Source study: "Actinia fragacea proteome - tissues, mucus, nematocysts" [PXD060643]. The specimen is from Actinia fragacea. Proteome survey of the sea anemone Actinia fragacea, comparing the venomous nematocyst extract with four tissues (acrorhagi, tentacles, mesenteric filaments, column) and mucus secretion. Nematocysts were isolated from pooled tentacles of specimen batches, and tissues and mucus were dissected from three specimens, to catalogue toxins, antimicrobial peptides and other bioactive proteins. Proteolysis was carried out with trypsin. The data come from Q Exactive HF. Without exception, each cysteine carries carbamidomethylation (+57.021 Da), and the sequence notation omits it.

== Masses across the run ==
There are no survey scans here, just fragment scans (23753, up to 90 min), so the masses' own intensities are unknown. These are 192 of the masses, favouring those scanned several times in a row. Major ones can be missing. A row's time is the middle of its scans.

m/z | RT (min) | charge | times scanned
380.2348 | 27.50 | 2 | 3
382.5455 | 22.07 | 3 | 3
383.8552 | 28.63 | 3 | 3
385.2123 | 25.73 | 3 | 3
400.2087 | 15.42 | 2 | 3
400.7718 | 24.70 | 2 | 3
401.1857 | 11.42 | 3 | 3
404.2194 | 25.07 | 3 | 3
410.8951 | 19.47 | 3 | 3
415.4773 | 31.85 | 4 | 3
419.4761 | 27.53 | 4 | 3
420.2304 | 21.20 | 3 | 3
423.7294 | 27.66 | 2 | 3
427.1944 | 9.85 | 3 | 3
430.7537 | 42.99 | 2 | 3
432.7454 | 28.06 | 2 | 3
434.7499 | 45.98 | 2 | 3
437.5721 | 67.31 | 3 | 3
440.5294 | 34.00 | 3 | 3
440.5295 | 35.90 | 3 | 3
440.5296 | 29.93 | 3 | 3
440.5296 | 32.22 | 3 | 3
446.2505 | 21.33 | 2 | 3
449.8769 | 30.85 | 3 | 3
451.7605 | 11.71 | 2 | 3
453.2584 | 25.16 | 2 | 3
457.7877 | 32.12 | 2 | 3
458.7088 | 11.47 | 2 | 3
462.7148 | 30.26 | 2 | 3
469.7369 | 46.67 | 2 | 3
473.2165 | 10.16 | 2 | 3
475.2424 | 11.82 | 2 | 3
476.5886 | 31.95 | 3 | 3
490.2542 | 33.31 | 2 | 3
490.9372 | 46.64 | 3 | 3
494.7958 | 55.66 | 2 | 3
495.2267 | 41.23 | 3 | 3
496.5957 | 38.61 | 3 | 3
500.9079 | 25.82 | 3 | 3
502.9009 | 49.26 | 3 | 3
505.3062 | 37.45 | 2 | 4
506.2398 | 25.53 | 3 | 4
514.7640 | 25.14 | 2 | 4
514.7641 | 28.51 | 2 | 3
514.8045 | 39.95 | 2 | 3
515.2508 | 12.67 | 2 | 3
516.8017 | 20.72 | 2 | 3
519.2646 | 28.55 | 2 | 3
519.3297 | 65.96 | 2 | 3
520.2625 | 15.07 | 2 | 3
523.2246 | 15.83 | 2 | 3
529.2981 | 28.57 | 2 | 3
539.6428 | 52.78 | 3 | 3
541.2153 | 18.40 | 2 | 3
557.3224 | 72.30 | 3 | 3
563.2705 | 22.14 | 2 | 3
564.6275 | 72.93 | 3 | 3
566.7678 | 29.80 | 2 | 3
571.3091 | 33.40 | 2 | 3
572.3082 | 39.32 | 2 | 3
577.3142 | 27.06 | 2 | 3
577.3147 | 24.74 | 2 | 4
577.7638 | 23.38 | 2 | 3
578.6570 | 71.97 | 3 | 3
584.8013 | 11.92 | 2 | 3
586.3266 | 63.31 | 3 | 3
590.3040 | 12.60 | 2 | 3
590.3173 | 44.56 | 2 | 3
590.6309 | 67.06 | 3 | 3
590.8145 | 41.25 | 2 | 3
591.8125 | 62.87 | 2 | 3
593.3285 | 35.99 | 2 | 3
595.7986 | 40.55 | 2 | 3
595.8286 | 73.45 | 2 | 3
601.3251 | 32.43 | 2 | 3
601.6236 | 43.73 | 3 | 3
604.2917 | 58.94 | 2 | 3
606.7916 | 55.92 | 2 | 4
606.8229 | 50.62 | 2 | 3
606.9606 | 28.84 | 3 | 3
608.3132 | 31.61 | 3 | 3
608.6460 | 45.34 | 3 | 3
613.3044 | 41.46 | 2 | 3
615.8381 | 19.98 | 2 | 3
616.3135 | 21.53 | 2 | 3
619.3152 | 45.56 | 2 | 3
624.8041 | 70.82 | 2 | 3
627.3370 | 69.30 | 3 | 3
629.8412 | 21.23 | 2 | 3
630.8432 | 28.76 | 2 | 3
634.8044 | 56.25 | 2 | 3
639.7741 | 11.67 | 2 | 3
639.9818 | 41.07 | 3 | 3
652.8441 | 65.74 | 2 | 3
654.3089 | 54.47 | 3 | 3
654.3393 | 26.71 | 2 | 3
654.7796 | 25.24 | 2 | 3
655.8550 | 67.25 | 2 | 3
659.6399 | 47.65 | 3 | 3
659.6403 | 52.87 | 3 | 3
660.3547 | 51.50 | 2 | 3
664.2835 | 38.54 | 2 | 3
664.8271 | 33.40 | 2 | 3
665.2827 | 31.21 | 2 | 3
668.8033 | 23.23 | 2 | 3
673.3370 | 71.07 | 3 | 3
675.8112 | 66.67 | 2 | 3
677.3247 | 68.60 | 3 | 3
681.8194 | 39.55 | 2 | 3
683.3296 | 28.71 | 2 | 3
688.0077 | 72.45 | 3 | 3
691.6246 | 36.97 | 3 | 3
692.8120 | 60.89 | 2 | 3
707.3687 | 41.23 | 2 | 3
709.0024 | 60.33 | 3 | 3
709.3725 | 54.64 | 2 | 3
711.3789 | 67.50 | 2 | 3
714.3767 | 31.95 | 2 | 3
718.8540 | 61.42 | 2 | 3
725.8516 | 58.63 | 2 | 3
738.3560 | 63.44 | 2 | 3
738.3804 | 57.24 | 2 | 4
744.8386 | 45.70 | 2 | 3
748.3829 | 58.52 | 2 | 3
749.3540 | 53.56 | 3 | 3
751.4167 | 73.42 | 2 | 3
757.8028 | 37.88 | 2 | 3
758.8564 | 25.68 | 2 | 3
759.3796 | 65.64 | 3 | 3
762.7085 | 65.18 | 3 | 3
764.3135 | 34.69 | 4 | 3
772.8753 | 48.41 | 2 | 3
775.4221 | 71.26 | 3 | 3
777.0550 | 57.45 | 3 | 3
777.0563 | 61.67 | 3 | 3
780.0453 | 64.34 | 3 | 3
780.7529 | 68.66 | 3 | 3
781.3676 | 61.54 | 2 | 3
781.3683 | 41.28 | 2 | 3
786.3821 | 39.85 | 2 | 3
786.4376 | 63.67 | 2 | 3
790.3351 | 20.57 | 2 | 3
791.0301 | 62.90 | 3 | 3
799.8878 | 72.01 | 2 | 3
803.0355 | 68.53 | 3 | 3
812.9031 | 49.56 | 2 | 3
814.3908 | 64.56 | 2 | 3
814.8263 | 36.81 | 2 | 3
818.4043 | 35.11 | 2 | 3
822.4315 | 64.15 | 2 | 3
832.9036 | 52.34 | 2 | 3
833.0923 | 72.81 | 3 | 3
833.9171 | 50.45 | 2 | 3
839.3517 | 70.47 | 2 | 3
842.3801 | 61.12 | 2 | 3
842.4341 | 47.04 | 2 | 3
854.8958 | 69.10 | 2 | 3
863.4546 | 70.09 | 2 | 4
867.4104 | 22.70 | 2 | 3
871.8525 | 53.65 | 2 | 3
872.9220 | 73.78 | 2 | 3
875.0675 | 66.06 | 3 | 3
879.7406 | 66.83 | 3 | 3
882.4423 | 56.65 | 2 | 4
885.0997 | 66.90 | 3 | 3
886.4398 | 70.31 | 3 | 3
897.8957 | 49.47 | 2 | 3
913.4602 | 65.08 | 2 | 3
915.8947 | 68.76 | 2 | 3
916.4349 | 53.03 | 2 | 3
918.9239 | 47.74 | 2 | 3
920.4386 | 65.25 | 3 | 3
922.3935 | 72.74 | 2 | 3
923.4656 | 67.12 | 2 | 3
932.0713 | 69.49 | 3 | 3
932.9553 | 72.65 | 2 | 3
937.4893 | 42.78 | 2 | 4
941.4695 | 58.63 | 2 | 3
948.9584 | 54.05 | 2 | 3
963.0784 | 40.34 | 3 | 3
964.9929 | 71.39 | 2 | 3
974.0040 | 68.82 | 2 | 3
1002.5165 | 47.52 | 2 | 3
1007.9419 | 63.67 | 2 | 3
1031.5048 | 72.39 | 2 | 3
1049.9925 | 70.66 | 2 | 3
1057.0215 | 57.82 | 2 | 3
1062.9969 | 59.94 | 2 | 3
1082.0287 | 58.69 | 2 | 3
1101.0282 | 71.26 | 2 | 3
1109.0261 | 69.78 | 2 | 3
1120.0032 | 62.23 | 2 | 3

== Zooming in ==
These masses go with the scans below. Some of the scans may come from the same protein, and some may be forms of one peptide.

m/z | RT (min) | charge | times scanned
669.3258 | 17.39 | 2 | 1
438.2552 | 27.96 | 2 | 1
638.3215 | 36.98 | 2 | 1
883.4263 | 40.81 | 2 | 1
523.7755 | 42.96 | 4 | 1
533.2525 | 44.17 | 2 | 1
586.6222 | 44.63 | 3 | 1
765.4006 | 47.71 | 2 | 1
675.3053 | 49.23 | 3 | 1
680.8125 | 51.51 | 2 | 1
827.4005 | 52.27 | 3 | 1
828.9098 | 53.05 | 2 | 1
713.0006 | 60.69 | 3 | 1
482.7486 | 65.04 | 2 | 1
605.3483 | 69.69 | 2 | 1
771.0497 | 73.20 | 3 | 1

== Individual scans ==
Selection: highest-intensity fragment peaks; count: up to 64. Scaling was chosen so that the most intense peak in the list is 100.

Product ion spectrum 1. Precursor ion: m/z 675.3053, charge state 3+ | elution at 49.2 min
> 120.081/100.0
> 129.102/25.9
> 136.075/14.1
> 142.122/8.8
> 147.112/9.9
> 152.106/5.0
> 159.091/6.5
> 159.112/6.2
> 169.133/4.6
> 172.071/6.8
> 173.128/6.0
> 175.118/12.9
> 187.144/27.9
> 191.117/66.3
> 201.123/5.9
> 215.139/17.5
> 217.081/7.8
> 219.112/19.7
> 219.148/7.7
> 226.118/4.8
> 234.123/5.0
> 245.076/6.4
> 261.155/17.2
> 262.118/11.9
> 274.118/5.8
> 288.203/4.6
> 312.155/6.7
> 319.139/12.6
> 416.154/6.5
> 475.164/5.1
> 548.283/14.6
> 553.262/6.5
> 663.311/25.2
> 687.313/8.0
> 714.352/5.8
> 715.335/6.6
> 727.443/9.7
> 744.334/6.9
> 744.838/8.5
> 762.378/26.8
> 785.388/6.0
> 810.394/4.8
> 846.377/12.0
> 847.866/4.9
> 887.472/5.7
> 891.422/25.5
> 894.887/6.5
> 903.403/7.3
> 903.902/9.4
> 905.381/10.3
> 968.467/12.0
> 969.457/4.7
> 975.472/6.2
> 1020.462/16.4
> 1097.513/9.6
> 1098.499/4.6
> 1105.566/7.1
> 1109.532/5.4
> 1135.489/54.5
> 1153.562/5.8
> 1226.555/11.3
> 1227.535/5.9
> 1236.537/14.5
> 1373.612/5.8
Top candidate: AFNGFNFEEGTKEYENK 0.99
From: Protein DEK-like (LOC116304107, A0A6P8ITV5, Actinia tenebrosa)
Ion assignments: y1 (147.112), y2 (261.155), y4 (553.262), y6 (810.394), y8 (968.467), y9 (1097.513), y10 (1226.555), y11 (1373.612), y11++ (687.313), y12++ (744.334), y14++ (846.377), y15++ (903.403), b2 (219.112), y1-H2O (129.102), y15-NH3++ (894.887), a2 (191.117), int FNG (319.139), immonium F (120.081), immonium Y (136.075), y12++ 13C (744.838), y15++ 13C (903.902)

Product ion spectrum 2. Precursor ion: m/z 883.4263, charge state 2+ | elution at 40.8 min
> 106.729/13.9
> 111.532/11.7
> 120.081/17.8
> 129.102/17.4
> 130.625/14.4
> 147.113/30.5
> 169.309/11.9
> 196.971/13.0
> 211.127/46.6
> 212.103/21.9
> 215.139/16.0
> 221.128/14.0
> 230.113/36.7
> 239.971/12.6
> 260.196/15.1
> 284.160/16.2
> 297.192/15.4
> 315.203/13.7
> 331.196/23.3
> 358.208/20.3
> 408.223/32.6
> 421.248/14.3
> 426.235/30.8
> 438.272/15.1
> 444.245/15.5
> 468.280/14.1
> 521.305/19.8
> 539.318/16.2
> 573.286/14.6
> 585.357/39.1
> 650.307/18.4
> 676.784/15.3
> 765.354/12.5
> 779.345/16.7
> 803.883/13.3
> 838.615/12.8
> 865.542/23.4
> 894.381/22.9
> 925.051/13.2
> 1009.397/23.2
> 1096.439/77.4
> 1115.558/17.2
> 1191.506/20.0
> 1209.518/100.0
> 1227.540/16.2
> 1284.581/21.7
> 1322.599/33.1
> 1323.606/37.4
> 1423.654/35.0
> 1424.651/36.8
Top candidate: AASITILSDDEGSGSQSK 0.99
From: phenylalanine 4-monooxygenase (LOC116292256, A0A6P8HG63, Actinia tenebrosa)
Ion assignments: y1 (147.113), y7 (650.307), y8 (779.345), y9 (894.381), y10 (1009.397), y11 (1096.439), y12 (1209.518), y13 (1322.599), y14 (1423.654), b3 (230.113), b5 (444.245), y1-H2O (129.102), y12-H2O (1191.506), y16-NH3++ (803.883), b3-H2O (212.103), b5-H2O (426.235), b6-H2O (539.318), int IT (215.139), y13 13C (1323.606), y14 13C (1424.651)

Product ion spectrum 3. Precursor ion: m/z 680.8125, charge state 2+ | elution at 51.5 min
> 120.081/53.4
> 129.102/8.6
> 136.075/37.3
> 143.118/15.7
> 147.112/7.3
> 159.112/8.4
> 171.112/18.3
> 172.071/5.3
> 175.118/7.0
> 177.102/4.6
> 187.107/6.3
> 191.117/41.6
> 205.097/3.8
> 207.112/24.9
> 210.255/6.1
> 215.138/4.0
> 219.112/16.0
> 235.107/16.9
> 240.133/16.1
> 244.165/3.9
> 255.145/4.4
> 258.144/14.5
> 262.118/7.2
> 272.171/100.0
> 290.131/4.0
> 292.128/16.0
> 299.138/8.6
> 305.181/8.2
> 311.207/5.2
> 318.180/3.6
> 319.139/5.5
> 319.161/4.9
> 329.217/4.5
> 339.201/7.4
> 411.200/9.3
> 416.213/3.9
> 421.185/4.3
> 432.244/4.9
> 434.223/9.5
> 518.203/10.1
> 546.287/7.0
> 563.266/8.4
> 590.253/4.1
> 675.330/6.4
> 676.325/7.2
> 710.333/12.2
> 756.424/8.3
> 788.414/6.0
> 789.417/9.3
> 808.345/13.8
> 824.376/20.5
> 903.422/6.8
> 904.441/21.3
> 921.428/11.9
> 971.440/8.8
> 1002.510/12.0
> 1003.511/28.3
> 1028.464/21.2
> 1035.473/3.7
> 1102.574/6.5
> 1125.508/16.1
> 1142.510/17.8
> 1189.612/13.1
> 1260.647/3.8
Against scan 1, the neutral mass is about 663.28 Da lighter. Shared peaks include scan 1's b2 and y1. Shifted by that mass: scan 1's y8 to 305.181 (y3 here), y9 to 434.223 (y4 here), y10 to 563.266 (y5 here), y11 to 710.333 (y6 here).
Top candidate: AFNGFNFEEGTK 0.99
From: Protein DEK-like (LOC116304107, A0A6P8ITV5, Actinia tenebrosa)
Ion assignments: y1 (147.112), y3 (305.181), y4 (434.223), y5 (563.266), y6 (710.333), y7 (824.376), y8 (971.440), y9 (1028.464), y10 (1142.510), b2 (219.112), y1-H2O (129.102), y4-H2O (416.213), a2 (191.117), int FNG (319.139), immonium F (120.081)
Likely co-fragmented peptide: VASVVDIENLGDK, charge 2, m/z 679.86; its peaks: b2 (171.112), b3 (258.144), y3 (319.161), y4 (432.244), y5 (546.287), y6 (675.330), y7 (788.414), y9 (1002.510)

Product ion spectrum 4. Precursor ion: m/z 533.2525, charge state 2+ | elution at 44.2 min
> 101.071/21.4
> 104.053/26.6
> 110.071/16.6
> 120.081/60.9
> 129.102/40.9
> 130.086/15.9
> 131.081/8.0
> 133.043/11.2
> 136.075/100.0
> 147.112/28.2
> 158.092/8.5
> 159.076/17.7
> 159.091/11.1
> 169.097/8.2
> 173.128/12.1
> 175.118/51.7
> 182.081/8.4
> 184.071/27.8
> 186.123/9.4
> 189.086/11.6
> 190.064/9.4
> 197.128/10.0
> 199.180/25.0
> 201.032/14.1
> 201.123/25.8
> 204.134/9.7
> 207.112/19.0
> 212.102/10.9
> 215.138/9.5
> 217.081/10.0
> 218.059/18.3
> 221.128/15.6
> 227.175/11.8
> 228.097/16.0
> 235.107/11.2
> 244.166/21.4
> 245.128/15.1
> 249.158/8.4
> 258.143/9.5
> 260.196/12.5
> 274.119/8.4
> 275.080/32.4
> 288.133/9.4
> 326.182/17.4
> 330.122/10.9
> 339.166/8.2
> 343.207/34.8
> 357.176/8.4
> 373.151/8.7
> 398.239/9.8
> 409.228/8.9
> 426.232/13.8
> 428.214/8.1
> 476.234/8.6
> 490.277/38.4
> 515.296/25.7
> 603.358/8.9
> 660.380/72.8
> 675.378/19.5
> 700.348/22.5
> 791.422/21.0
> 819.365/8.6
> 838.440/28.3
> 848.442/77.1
Top candidate: GCGMGLFPAR 0.99
From: E3 ubiquitin-protein ligase parkin (LOC116296685, A0A6P8I6F2, Actinia tenebrosa)
Ion assignments: y1 (175.118), y3 (343.207), y4 (490.277), y5 (603.358), y6 (660.380), y7 (791.422), y8 (848.442), b2 (218.059), b3 (275.080), y1-NH3 (158.092), y3-NH3 (326.182), a2 (190.064), immonium M (104.053), immonium F (120.081), immonium C(cam) (133.043)

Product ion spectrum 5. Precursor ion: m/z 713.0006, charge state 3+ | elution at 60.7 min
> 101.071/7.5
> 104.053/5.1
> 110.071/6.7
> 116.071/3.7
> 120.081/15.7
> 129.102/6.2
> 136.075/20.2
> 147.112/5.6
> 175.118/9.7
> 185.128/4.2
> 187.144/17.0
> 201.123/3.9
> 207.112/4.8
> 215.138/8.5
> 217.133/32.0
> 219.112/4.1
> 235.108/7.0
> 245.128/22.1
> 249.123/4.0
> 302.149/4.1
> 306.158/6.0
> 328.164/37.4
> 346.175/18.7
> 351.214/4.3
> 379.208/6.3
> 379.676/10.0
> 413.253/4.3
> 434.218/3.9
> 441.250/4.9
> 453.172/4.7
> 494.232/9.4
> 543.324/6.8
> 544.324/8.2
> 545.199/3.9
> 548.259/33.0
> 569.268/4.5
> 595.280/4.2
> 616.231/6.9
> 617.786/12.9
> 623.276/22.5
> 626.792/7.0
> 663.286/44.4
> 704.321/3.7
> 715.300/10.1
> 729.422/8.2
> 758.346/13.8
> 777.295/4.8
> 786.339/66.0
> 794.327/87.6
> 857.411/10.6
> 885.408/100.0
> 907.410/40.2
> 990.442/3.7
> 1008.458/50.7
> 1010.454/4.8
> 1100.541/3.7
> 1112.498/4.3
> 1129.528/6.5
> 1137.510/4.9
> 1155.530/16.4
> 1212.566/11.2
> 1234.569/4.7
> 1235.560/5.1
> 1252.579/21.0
Top candidate: AVAHDEYVPFTIMDNQMR 0.99
From: Malectin-A-like (LOC116290350, A0A6P8HDU1, Actinia tenebrosa)
Ion assignments: y1 (175.118), y2 (306.158), y3 (434.218), y4 (548.259), y5 (663.286), y6 (794.327), y7 (907.410), y8 (1008.458), y9 (1155.530), y10 (1252.579), y10++ (626.792), b4 (379.208), b5 (494.232), b6 (623.276), b7 (786.339), b8 (885.408), b10 (1129.528), y6-NH3 (777.295), y8-H2O (990.442), y9-H2O (1137.510), y10-H2O (1234.569), y10-NH3 (1235.560), y10-H2O++ (617.786), b11-H2O (1212.566), a4 (351.214), a6 (595.280), a7 (758.346), a8 (857.411), int TI-CO (187.144), int TI (215.138), int PF-CO (217.133), int PF (245.128), int FT (249.123), int PFT-H2O (328.164), int PFT (346.175), int AHDE (453.172), int HDEY (545.199), immonium Q (101.071), immonium M (104.053), immonium H (110.071), immonium F (120.081), immonium Y (136.075)

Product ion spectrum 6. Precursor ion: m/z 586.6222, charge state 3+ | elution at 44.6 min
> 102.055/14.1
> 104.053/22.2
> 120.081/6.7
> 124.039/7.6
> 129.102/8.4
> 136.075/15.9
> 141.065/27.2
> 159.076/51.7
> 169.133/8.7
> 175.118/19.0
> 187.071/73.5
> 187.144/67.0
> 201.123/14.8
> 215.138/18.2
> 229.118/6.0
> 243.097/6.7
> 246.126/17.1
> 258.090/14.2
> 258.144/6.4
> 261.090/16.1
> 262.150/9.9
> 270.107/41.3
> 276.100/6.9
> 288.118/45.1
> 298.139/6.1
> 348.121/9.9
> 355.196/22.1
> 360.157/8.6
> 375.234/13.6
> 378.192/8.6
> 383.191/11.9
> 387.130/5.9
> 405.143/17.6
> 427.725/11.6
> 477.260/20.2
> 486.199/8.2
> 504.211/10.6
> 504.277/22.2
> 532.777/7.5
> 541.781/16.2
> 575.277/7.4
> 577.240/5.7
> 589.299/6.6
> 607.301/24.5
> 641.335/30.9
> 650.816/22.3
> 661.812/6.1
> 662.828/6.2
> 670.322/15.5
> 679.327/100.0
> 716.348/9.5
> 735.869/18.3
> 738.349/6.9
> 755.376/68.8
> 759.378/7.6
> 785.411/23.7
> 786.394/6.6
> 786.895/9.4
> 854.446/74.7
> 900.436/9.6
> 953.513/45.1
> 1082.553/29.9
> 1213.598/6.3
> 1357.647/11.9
Top candidate: GETLGSMEVVNHELSR 0.99
From: Protein DEK-like (LOC116304107, A0A6P8ITV5, Actinia tenebrosa)
Ion assignments: y1 (175.118), y2 (262.150), y3 (375.234), y4 (504.277), y5 (641.335), y6 (755.376), y6++ (378.192), y7 (854.446), y7++ (427.725), y8 (953.513), y8++ (477.260), y9 (1082.553), y9++ (541.781), y10 (1213.598), y10++ (607.301), y11++ (650.816), y12 (1357.647), y12++ (679.327), y13++ (735.869), y14++ (786.394), b2 (187.071), b3 (288.118), y6-NH3 (738.349), y9-H2O++ (532.777), y12-H2O++ (670.322), b3-H2O (270.107), b4-H2O (383.191), a2 (159.076), int TL-CO (187.144), int LS (201.123), int TL (215.138), int EV (229.118), int GSM-H2O (258.090), int LGS (258.144), int ME (261.090), int GSM (276.100), int SME (348.121), int MEV (360.157), int GSME (405.143), immonium E (102.055), immonium M (104.053), y14++ 13C (786.895)

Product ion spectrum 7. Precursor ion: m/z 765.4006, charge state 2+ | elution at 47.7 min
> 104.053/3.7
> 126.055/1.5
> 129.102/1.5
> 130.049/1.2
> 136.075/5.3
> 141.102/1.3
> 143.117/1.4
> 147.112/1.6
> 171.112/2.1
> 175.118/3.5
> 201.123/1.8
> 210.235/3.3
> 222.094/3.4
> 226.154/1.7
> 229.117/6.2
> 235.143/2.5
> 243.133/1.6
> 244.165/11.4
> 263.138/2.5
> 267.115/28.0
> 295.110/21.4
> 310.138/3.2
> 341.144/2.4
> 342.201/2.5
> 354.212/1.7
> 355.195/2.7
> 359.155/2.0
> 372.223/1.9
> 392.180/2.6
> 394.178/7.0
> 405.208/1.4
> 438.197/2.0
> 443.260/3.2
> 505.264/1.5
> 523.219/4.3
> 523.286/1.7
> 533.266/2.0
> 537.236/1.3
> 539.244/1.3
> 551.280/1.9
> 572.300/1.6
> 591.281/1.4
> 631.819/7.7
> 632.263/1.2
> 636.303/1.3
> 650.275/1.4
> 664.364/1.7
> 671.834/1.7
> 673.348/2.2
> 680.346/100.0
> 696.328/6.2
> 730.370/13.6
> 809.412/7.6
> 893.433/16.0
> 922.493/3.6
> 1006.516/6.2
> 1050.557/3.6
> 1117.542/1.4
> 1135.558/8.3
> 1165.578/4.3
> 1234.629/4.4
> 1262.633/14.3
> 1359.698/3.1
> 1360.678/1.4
Top candidate: VAPPDQILYQTER 0.99
From: Malectin-A-like (LOC116290350, A0A6P8HDU1, Actinia tenebrosa)
Ion assignments: y1 (175.118), y3 (405.208), y4 (533.266), y5 (696.328), y6 (809.412), y7 (922.493), y8 (1050.557), y9 (1165.578), y10 (1262.633), y10++ (631.819), y11++ (680.346), b2 (171.112), y11-NH3++ (671.834), b6-NH3 (591.281), a2 (143.117), int PPD (310.138), int PDQ (341.144), int QTE (359.155), int PPDQ (438.197), int PPDQI (551.280), int PPDQIL (664.364), immonium Y (136.075)
Likely co-fragmented peptide: MYVELYGTEAQPK, charge 2, m/z 764.87; its peaks: y1 (147.112), y2 (244.165), b2 (295.110), y3 (372.223), b3 (394.178), y4 (443.260), b4 (523.219), y5 (572.300), b5 (636.303), y6 (673.348), y7 (730.370), y8 (893.433), y9 (1006.516), y10 (1135.558), y11 (1234.629)

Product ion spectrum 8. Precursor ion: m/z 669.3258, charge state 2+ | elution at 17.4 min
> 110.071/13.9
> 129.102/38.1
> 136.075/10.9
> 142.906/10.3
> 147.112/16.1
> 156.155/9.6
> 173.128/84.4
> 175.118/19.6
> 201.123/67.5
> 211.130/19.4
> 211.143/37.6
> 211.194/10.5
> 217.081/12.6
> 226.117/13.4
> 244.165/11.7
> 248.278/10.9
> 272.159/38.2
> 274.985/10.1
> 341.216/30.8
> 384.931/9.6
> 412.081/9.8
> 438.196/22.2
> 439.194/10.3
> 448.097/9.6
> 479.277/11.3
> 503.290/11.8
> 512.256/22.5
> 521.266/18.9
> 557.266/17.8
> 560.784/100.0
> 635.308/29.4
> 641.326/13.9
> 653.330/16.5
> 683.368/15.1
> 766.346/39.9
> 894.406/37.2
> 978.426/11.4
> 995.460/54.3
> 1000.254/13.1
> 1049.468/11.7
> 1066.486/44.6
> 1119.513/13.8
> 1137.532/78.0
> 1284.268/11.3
Top candidate: TVAATQMNATSSR 0.99
From: Kinesin-like protein 6 (LOC116289302, A0A6P8HHG7, Actinia tenebrosa)
Ion assignments: y1 (175.118), y5 (521.266), y6 (635.308), y7 (766.346), y8 (894.406), y9 (995.460), y10 (1066.486), y11 (1137.532), b2 (201.123), b3 (272.159), y8-NH3++ (439.194), y9-NH3 (978.426), y10-NH3 (1049.468), y11-H2O (1119.513), a2 (173.128), a3 (244.165)

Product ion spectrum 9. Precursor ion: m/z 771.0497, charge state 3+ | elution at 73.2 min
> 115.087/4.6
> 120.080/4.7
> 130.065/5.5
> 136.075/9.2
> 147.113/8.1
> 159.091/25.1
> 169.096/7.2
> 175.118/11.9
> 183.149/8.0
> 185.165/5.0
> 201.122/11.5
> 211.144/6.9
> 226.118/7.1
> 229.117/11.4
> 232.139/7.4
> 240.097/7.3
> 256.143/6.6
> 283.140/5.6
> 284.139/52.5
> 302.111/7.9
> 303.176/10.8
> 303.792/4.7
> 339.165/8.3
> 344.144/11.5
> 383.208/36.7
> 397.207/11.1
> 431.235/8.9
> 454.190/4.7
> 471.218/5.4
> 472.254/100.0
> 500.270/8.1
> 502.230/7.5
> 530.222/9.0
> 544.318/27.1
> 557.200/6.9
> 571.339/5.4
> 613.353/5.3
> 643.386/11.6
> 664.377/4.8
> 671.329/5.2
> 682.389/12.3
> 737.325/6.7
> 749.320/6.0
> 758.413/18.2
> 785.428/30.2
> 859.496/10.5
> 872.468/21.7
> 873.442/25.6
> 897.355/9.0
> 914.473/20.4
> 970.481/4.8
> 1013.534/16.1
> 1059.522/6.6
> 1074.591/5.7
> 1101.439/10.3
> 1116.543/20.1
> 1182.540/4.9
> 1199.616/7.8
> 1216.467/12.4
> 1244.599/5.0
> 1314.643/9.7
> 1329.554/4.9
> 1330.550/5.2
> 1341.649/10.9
Top candidate: EGTLVLNQDPQGWDDVLQAGR 0.99
From: E3 ubiquitin-protein ligase parkin (LOC116296685, A0A6P8I6F2, Actinia tenebrosa)
Ion assignments: y1 (175.118), y2 (232.139), y3 (303.176), y4 (431.235), y5 (544.318), y6 (643.386), y7 (758.413), y8 (873.442), y9 (1059.522), y10 (1116.543), y11 (1244.599), y12 (1341.649), y12++ (671.329), b5 (500.270), b6 (613.353), b9 (970.481), int PQG (283.140), int LNQD (471.218), immonium W (159.091)

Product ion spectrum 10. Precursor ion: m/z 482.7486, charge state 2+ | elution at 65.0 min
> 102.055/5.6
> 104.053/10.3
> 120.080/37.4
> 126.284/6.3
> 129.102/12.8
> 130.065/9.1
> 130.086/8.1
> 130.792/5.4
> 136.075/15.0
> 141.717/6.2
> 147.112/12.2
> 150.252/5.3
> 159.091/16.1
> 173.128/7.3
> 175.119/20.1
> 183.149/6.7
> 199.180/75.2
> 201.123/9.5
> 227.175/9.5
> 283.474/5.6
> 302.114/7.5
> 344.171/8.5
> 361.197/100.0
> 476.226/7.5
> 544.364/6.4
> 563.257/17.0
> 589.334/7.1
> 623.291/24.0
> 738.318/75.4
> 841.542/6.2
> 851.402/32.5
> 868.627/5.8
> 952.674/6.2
Top candidate: LLDFDWR 0.99
From: COMM domain-containing protein 9-like (LOC116302810, A0A6P8ING5, Actinia tenebrosa)
Ion assignments: y1 (175.119), y2 (361.197), y3 (476.226), y4 (623.291), y5 (738.318), y6 (851.402), b2 (227.175), y2-NH3 (344.171), a2 (199.180), int DW (302.114), immonium F (120.080), immonium W (159.091)

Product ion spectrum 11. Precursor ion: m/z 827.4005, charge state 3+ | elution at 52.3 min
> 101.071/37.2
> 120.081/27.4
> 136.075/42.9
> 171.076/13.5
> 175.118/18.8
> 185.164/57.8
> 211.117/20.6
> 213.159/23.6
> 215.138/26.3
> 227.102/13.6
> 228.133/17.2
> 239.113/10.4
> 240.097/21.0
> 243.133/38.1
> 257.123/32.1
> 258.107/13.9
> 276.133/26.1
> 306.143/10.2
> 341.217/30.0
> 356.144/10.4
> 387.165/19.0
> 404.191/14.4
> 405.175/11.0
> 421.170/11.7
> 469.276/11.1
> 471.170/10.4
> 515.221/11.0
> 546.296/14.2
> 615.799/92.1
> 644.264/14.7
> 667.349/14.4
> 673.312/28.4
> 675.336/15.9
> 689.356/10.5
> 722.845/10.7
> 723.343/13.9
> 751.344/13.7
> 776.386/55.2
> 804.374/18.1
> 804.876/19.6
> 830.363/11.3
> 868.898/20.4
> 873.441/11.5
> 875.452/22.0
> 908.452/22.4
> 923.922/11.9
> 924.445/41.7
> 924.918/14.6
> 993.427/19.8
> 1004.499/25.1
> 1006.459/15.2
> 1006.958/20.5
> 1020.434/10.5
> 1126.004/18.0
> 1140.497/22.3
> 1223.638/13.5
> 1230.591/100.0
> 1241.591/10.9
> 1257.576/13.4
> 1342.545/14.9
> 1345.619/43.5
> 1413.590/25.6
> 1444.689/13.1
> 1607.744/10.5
Top candidate: IVQQFQEYVDPEEVTEENKR 0.99
From: Dynein light intermediate chain (LOC116299666, A0A6P8I6Q0, Actinia tenebrosa)
Ion assignments: y1 (175.118), y4 (546.296), y5 (675.336), y6 (776.386), y7 (875.452), y8 (1004.499), y10 (1230.591), y10++ (615.799), y11 (1345.619), y11++ (673.312), y12 (1444.689), y12++ (722.845), y13 (1607.744), y13++ (804.374), y14++ (868.898), y16++ (1006.459), b2 (213.159), b3 (341.217), b4 (469.276), b7 (873.441), y15-H2O++ (923.922), y18-NH3++ (1126.004), a2 (185.164), int PE (227.102), int VQ (228.133), int QE-H2O (240.097), int QQ (257.123), int QE (258.107), int QF (276.133), int PEE (356.144), int FQE-H2O (387.165), int QQF (404.191), int FQE (405.175), int QEY (421.170), int DPEE (471.170), immonium Q (101.071), immonium F (120.081), immonium Y (136.075), y12++ 13C (723.343), y13++ 13C (804.876), y16++ 13C (1006.958)

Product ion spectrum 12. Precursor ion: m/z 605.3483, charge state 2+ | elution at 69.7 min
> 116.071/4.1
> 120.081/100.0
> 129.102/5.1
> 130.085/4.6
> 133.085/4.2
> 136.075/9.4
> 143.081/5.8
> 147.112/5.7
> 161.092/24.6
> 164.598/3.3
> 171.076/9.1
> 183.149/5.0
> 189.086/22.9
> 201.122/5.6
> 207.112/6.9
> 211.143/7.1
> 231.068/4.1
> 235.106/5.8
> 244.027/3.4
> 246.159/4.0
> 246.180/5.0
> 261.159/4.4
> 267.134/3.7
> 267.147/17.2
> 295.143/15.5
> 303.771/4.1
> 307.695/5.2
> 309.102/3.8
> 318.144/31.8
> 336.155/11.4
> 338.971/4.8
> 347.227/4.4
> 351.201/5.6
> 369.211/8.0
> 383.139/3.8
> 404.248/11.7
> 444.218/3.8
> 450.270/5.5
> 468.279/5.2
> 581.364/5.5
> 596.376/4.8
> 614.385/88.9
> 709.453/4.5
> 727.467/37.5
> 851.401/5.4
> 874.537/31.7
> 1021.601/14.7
Top candidate: TSFFLPLGTVK 0.99
From: Ras association domain-containing protein 1-like isoform X1 (LOC116287360, A0A6P8H2R8, Actinia tenebrosa)
Ion assignments: y1 (147.112), y2 (246.180), y3 (347.227), y4 (404.248), y6 (614.385), y6++ (307.695), y7 (727.467), y8 (874.537), y9 (1021.601), b2 (189.086), b3 (336.155), y1-H2O (129.102), y1-NH3 (130.085), y6-H2O (596.376), y7-H2O (709.453), b2-H2O (171.076), b3-H2O (318.144), a2 (161.092), int LP-CO (183.149), int TV (201.122), int SF-CO (207.112), int LP (211.143), int SF (235.106), int FL (261.159), int FF-CO (267.147), int FF (295.143), int PLGT (369.211), int PLGTV (468.279), immonium F (120.081)

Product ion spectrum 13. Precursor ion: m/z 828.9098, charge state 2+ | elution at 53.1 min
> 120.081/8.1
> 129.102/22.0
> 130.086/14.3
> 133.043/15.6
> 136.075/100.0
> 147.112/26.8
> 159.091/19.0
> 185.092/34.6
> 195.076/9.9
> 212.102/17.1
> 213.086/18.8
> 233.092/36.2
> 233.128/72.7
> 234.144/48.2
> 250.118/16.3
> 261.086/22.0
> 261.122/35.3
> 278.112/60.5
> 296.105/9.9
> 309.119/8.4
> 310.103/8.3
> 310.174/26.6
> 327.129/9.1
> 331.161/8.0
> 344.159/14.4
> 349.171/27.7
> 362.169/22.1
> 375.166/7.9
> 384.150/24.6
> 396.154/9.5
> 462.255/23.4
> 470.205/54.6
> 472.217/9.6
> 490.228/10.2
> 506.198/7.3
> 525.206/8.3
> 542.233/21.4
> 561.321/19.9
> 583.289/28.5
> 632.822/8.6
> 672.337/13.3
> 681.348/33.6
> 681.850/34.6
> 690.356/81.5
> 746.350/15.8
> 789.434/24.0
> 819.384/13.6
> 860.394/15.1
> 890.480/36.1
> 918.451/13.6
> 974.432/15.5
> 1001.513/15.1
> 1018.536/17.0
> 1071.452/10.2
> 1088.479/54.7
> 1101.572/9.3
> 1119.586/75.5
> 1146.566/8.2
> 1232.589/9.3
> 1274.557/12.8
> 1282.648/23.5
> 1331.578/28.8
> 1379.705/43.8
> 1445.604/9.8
Top candidate: YNPYTQTVEVIDSK 0.99
From: phenylalanine 4-monooxygenase (LOC116292256, A0A6P8HG63, Actinia tenebrosa)
Ion assignments: y1 (147.112), y2 (234.144), y3 (349.171), y4 (462.255), y5 (561.321), y7 (789.434), y8 (890.480), y9 (1018.536), y10 (1119.586), y11 (1282.648), y12 (1379.705), b2 (278.112), b3 (375.166), y1-H2O (129.102), y1-NH3 (130.086), y3-H2O (331.161), y9-NH3 (1001.513), y10-H2O (1101.572), y11-H2O++ (632.822), y12-H2O++ (681.348), b2-NH3 (261.086), a2 (250.118), int NP (212.102), int PY-CO (233.128), int PY (261.122), int PYT-H2O (344.159), int PYT (362.169), int PYTQ (490.228), immonium Y (136.075), y12-H2O++ 13C (681.850)

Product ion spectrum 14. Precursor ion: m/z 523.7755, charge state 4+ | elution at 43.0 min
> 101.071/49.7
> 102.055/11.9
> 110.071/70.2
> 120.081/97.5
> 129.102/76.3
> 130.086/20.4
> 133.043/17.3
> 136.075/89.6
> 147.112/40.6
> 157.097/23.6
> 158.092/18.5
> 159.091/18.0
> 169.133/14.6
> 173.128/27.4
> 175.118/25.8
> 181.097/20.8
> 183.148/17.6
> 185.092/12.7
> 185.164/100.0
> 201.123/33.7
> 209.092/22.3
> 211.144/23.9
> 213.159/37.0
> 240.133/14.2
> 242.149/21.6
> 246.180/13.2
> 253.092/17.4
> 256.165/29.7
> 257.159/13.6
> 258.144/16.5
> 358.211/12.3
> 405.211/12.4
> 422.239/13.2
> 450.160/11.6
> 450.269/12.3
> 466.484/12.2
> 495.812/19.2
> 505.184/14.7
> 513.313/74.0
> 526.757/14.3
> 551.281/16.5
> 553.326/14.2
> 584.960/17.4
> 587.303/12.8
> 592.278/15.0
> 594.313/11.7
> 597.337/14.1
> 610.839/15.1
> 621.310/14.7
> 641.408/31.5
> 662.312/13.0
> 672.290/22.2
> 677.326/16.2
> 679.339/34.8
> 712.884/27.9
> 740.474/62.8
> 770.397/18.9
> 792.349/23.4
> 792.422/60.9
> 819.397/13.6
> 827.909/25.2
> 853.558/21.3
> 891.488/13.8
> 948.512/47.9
Top candidate: VIQPDDGFDDHIVKPIQR 0.99
From: Dynein light intermediate chain (LOC116299666, A0A6P8I6Q0, Actinia tenebrosa)
Ion assignments: y1 (175.118), y4 (513.313), y4++ (257.159), y5 (641.408), y6 (740.474), y7 (853.558), y8++ (495.812), y9++ (553.326), y10++ (610.839), y12++ (712.884), y13++ (770.397), y14++ (827.909), b2 (213.159), y1-NH3 (158.092), y14-NH3++ (819.397), a2 (185.164), immonium Q (101.071), immonium H (110.071), immonium F (120.081)

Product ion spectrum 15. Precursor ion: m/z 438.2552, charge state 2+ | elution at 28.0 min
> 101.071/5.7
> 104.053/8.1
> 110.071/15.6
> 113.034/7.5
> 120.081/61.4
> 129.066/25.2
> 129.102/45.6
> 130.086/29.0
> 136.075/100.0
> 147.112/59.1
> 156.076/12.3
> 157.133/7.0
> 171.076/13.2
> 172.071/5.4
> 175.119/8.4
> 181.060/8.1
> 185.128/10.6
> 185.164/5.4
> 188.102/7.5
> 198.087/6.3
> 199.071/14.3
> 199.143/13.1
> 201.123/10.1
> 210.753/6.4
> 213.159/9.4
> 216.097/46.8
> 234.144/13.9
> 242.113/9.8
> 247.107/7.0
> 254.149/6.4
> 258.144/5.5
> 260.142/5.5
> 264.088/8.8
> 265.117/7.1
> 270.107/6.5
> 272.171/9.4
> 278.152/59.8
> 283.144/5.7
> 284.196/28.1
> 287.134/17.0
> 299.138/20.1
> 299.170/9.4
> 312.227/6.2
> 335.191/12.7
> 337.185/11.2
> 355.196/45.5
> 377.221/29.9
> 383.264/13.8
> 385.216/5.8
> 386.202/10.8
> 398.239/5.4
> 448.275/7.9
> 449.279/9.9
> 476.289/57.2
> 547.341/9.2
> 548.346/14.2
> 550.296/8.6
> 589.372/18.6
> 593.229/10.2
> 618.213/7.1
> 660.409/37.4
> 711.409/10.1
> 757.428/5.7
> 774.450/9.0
Top candidate: TNAIVVMK 0.99
From: Malectin-A-like (LOC116290350, A0A6P8HDU1, Actinia tenebrosa)
Ion assignments: y1 (147.112), y2 (278.152), y3 (377.221), y4 (476.289), y5 (589.372), y6 (660.409), y7 (774.450), b2 (216.097), b3 (287.134), y1-H2O (129.102), y1-NH3 (130.086), y2-H2O (260.142), y7-NH3 (757.428), b2-H2O (198.087), b2-NH3 (199.071), b3-NH3 (270.107), a2 (188.102), int AIV (284.196), int NAI (299.170), int IVV (312.227), int AIVV (383.264), int NAIV (398.239), immonium M (104.053)

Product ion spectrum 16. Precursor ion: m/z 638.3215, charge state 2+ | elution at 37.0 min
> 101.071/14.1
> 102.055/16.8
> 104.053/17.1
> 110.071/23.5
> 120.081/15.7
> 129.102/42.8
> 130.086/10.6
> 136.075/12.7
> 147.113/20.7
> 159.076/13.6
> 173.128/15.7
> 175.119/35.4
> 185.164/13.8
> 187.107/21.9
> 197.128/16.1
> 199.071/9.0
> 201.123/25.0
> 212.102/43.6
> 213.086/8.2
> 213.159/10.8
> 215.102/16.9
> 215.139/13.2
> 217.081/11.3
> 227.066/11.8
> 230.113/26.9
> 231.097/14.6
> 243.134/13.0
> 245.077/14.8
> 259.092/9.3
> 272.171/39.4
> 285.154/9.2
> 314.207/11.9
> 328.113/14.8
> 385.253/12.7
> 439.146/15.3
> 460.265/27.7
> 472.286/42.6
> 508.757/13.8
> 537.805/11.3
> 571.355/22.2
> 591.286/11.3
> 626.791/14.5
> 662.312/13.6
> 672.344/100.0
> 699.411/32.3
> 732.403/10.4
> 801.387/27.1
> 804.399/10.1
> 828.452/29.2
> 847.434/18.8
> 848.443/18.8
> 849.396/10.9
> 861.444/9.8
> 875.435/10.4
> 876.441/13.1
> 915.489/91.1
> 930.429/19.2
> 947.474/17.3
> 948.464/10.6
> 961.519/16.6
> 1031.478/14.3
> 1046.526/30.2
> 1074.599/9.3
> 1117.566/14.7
Top candidate: ASAMSEQVSLPR 0.99
From: COMM domain-containing protein 9-like (LOC116302810, A0A6P8ING5, Actinia tenebrosa)
Ion assignments: y1 (175.119), y2 (272.171), y3 (385.253), y4 (472.286), y5 (571.355), y6 (699.411), y7 (828.452), y8 (915.489), y9 (1046.526), y10 (1117.566), b2 (159.076), b3 (230.113), b3-H2O (212.102), immonium Q (101.071), immonium E (102.055), immonium M (104.053)

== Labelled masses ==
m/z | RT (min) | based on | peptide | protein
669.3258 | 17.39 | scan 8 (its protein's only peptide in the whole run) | TVAATQMNATSSR | Kinesin-like protein 6 (A0A6P8HHG7) (rests on one peptide)
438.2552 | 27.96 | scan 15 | TNAIVVMK | Malectin-A-like (A0A6P8HDU1)
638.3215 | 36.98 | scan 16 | ASAMSEQVSLPR | COMM domain-containing protein 9-like (A0A6P8ING5)
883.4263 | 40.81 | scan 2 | AASITILSDDEGSGSQSK | phenylalanine 4-monooxygenase (A0A6P8HG63)
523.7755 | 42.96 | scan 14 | VIQPDDGFDDHIVKPIQR | Dynein light intermediate chain (A0A6P8I6Q0)
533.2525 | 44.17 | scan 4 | GCGMGLFPAR | E3 ubiquitin-protein ligase parkin (A0A6P8I6F2)
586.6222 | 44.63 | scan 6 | GETLGSMEVVNHELSR | Protein DEK-like (A0A6P8ITV5)
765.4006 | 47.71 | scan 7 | VAPPDQILYQTER | Malectin-A-like (A0A6P8HDU1)
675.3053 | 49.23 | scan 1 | AFNGFNFEEGTKEYENK | Protein DEK-like (A0A6P8ITV5)
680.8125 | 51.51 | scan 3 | AFNGFNFEEGTK | Protein DEK-like (A0A6P8ITV5)
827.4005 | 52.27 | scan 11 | IVQQFQEYVDPEEVTEENKR | Dynein light intermediate chain (A0A6P8I6Q0)
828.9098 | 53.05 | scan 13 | YNPYTQTVEVIDSK | phenylalanine 4-monooxygenase (A0A6P8HG63)
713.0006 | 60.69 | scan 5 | AVAHDEYVPFTIMDNQMR | Malectin-A-like (A0A6P8HDU1)
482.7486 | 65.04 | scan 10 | LLDFDWR | COMM domain-containing protein 9-like (A0A6P8ING5)
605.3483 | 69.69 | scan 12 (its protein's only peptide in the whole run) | TSFFLPLGTVK | Ras association domain-containing protein 1-like isoform X1 (A0A6P8H2R8) (rests on one peptide)
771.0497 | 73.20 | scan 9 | EGTLVLNQDPQGWDDVLQAGR | E3 ubiquitin-protein ligase parkin (A0A6P8I6F2)

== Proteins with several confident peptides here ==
- Scans 1, 3 and 6: 3 peptides of Protein DEK-like (LOC116304107, A0A6P8ITV5, Actinia tenebrosa). These scans cover residues 112-127 and 156-172 of its 327 residues.
- Scans 2 and 13: 2 peptides of phenylalanine 4-monooxygenase (LOC116292256, A0A6P8HG63, Actinia tenebrosa). These scans cover residues 98-115 and 415-428 of its 453 residues.
- Scans 4 and 9: 2 peptides of E3 ubiquitin-protein ligase parkin (LOC116296685, A0A6P8I6F2, Actinia tenebrosa). These scans cover residues 147-167 and 315-324 of its 450 residues.
- Scans 5, 7 and 15: 3 peptides of Malectin-A-like (LOC116290350, A0A6P8HDU1, Actinia tenebrosa). These scans cover residues 68-80, 139-156 and 182-189 of its 266 residues.
- Scans 10 and 16: 2 peptides of COMM domain-containing protein 9-like (LOC116302810, A0A6P8ING5, Actinia tenebrosa). These scans cover residues 113-131 of its 199 residues.
- Scans 11 and 14: 2 peptides of Dynein light intermediate chain (LOC116299666, A0A6P8I6Q0, Actinia tenebrosa). These scans cover residues 158-177 and 308-325 of its 474 residues.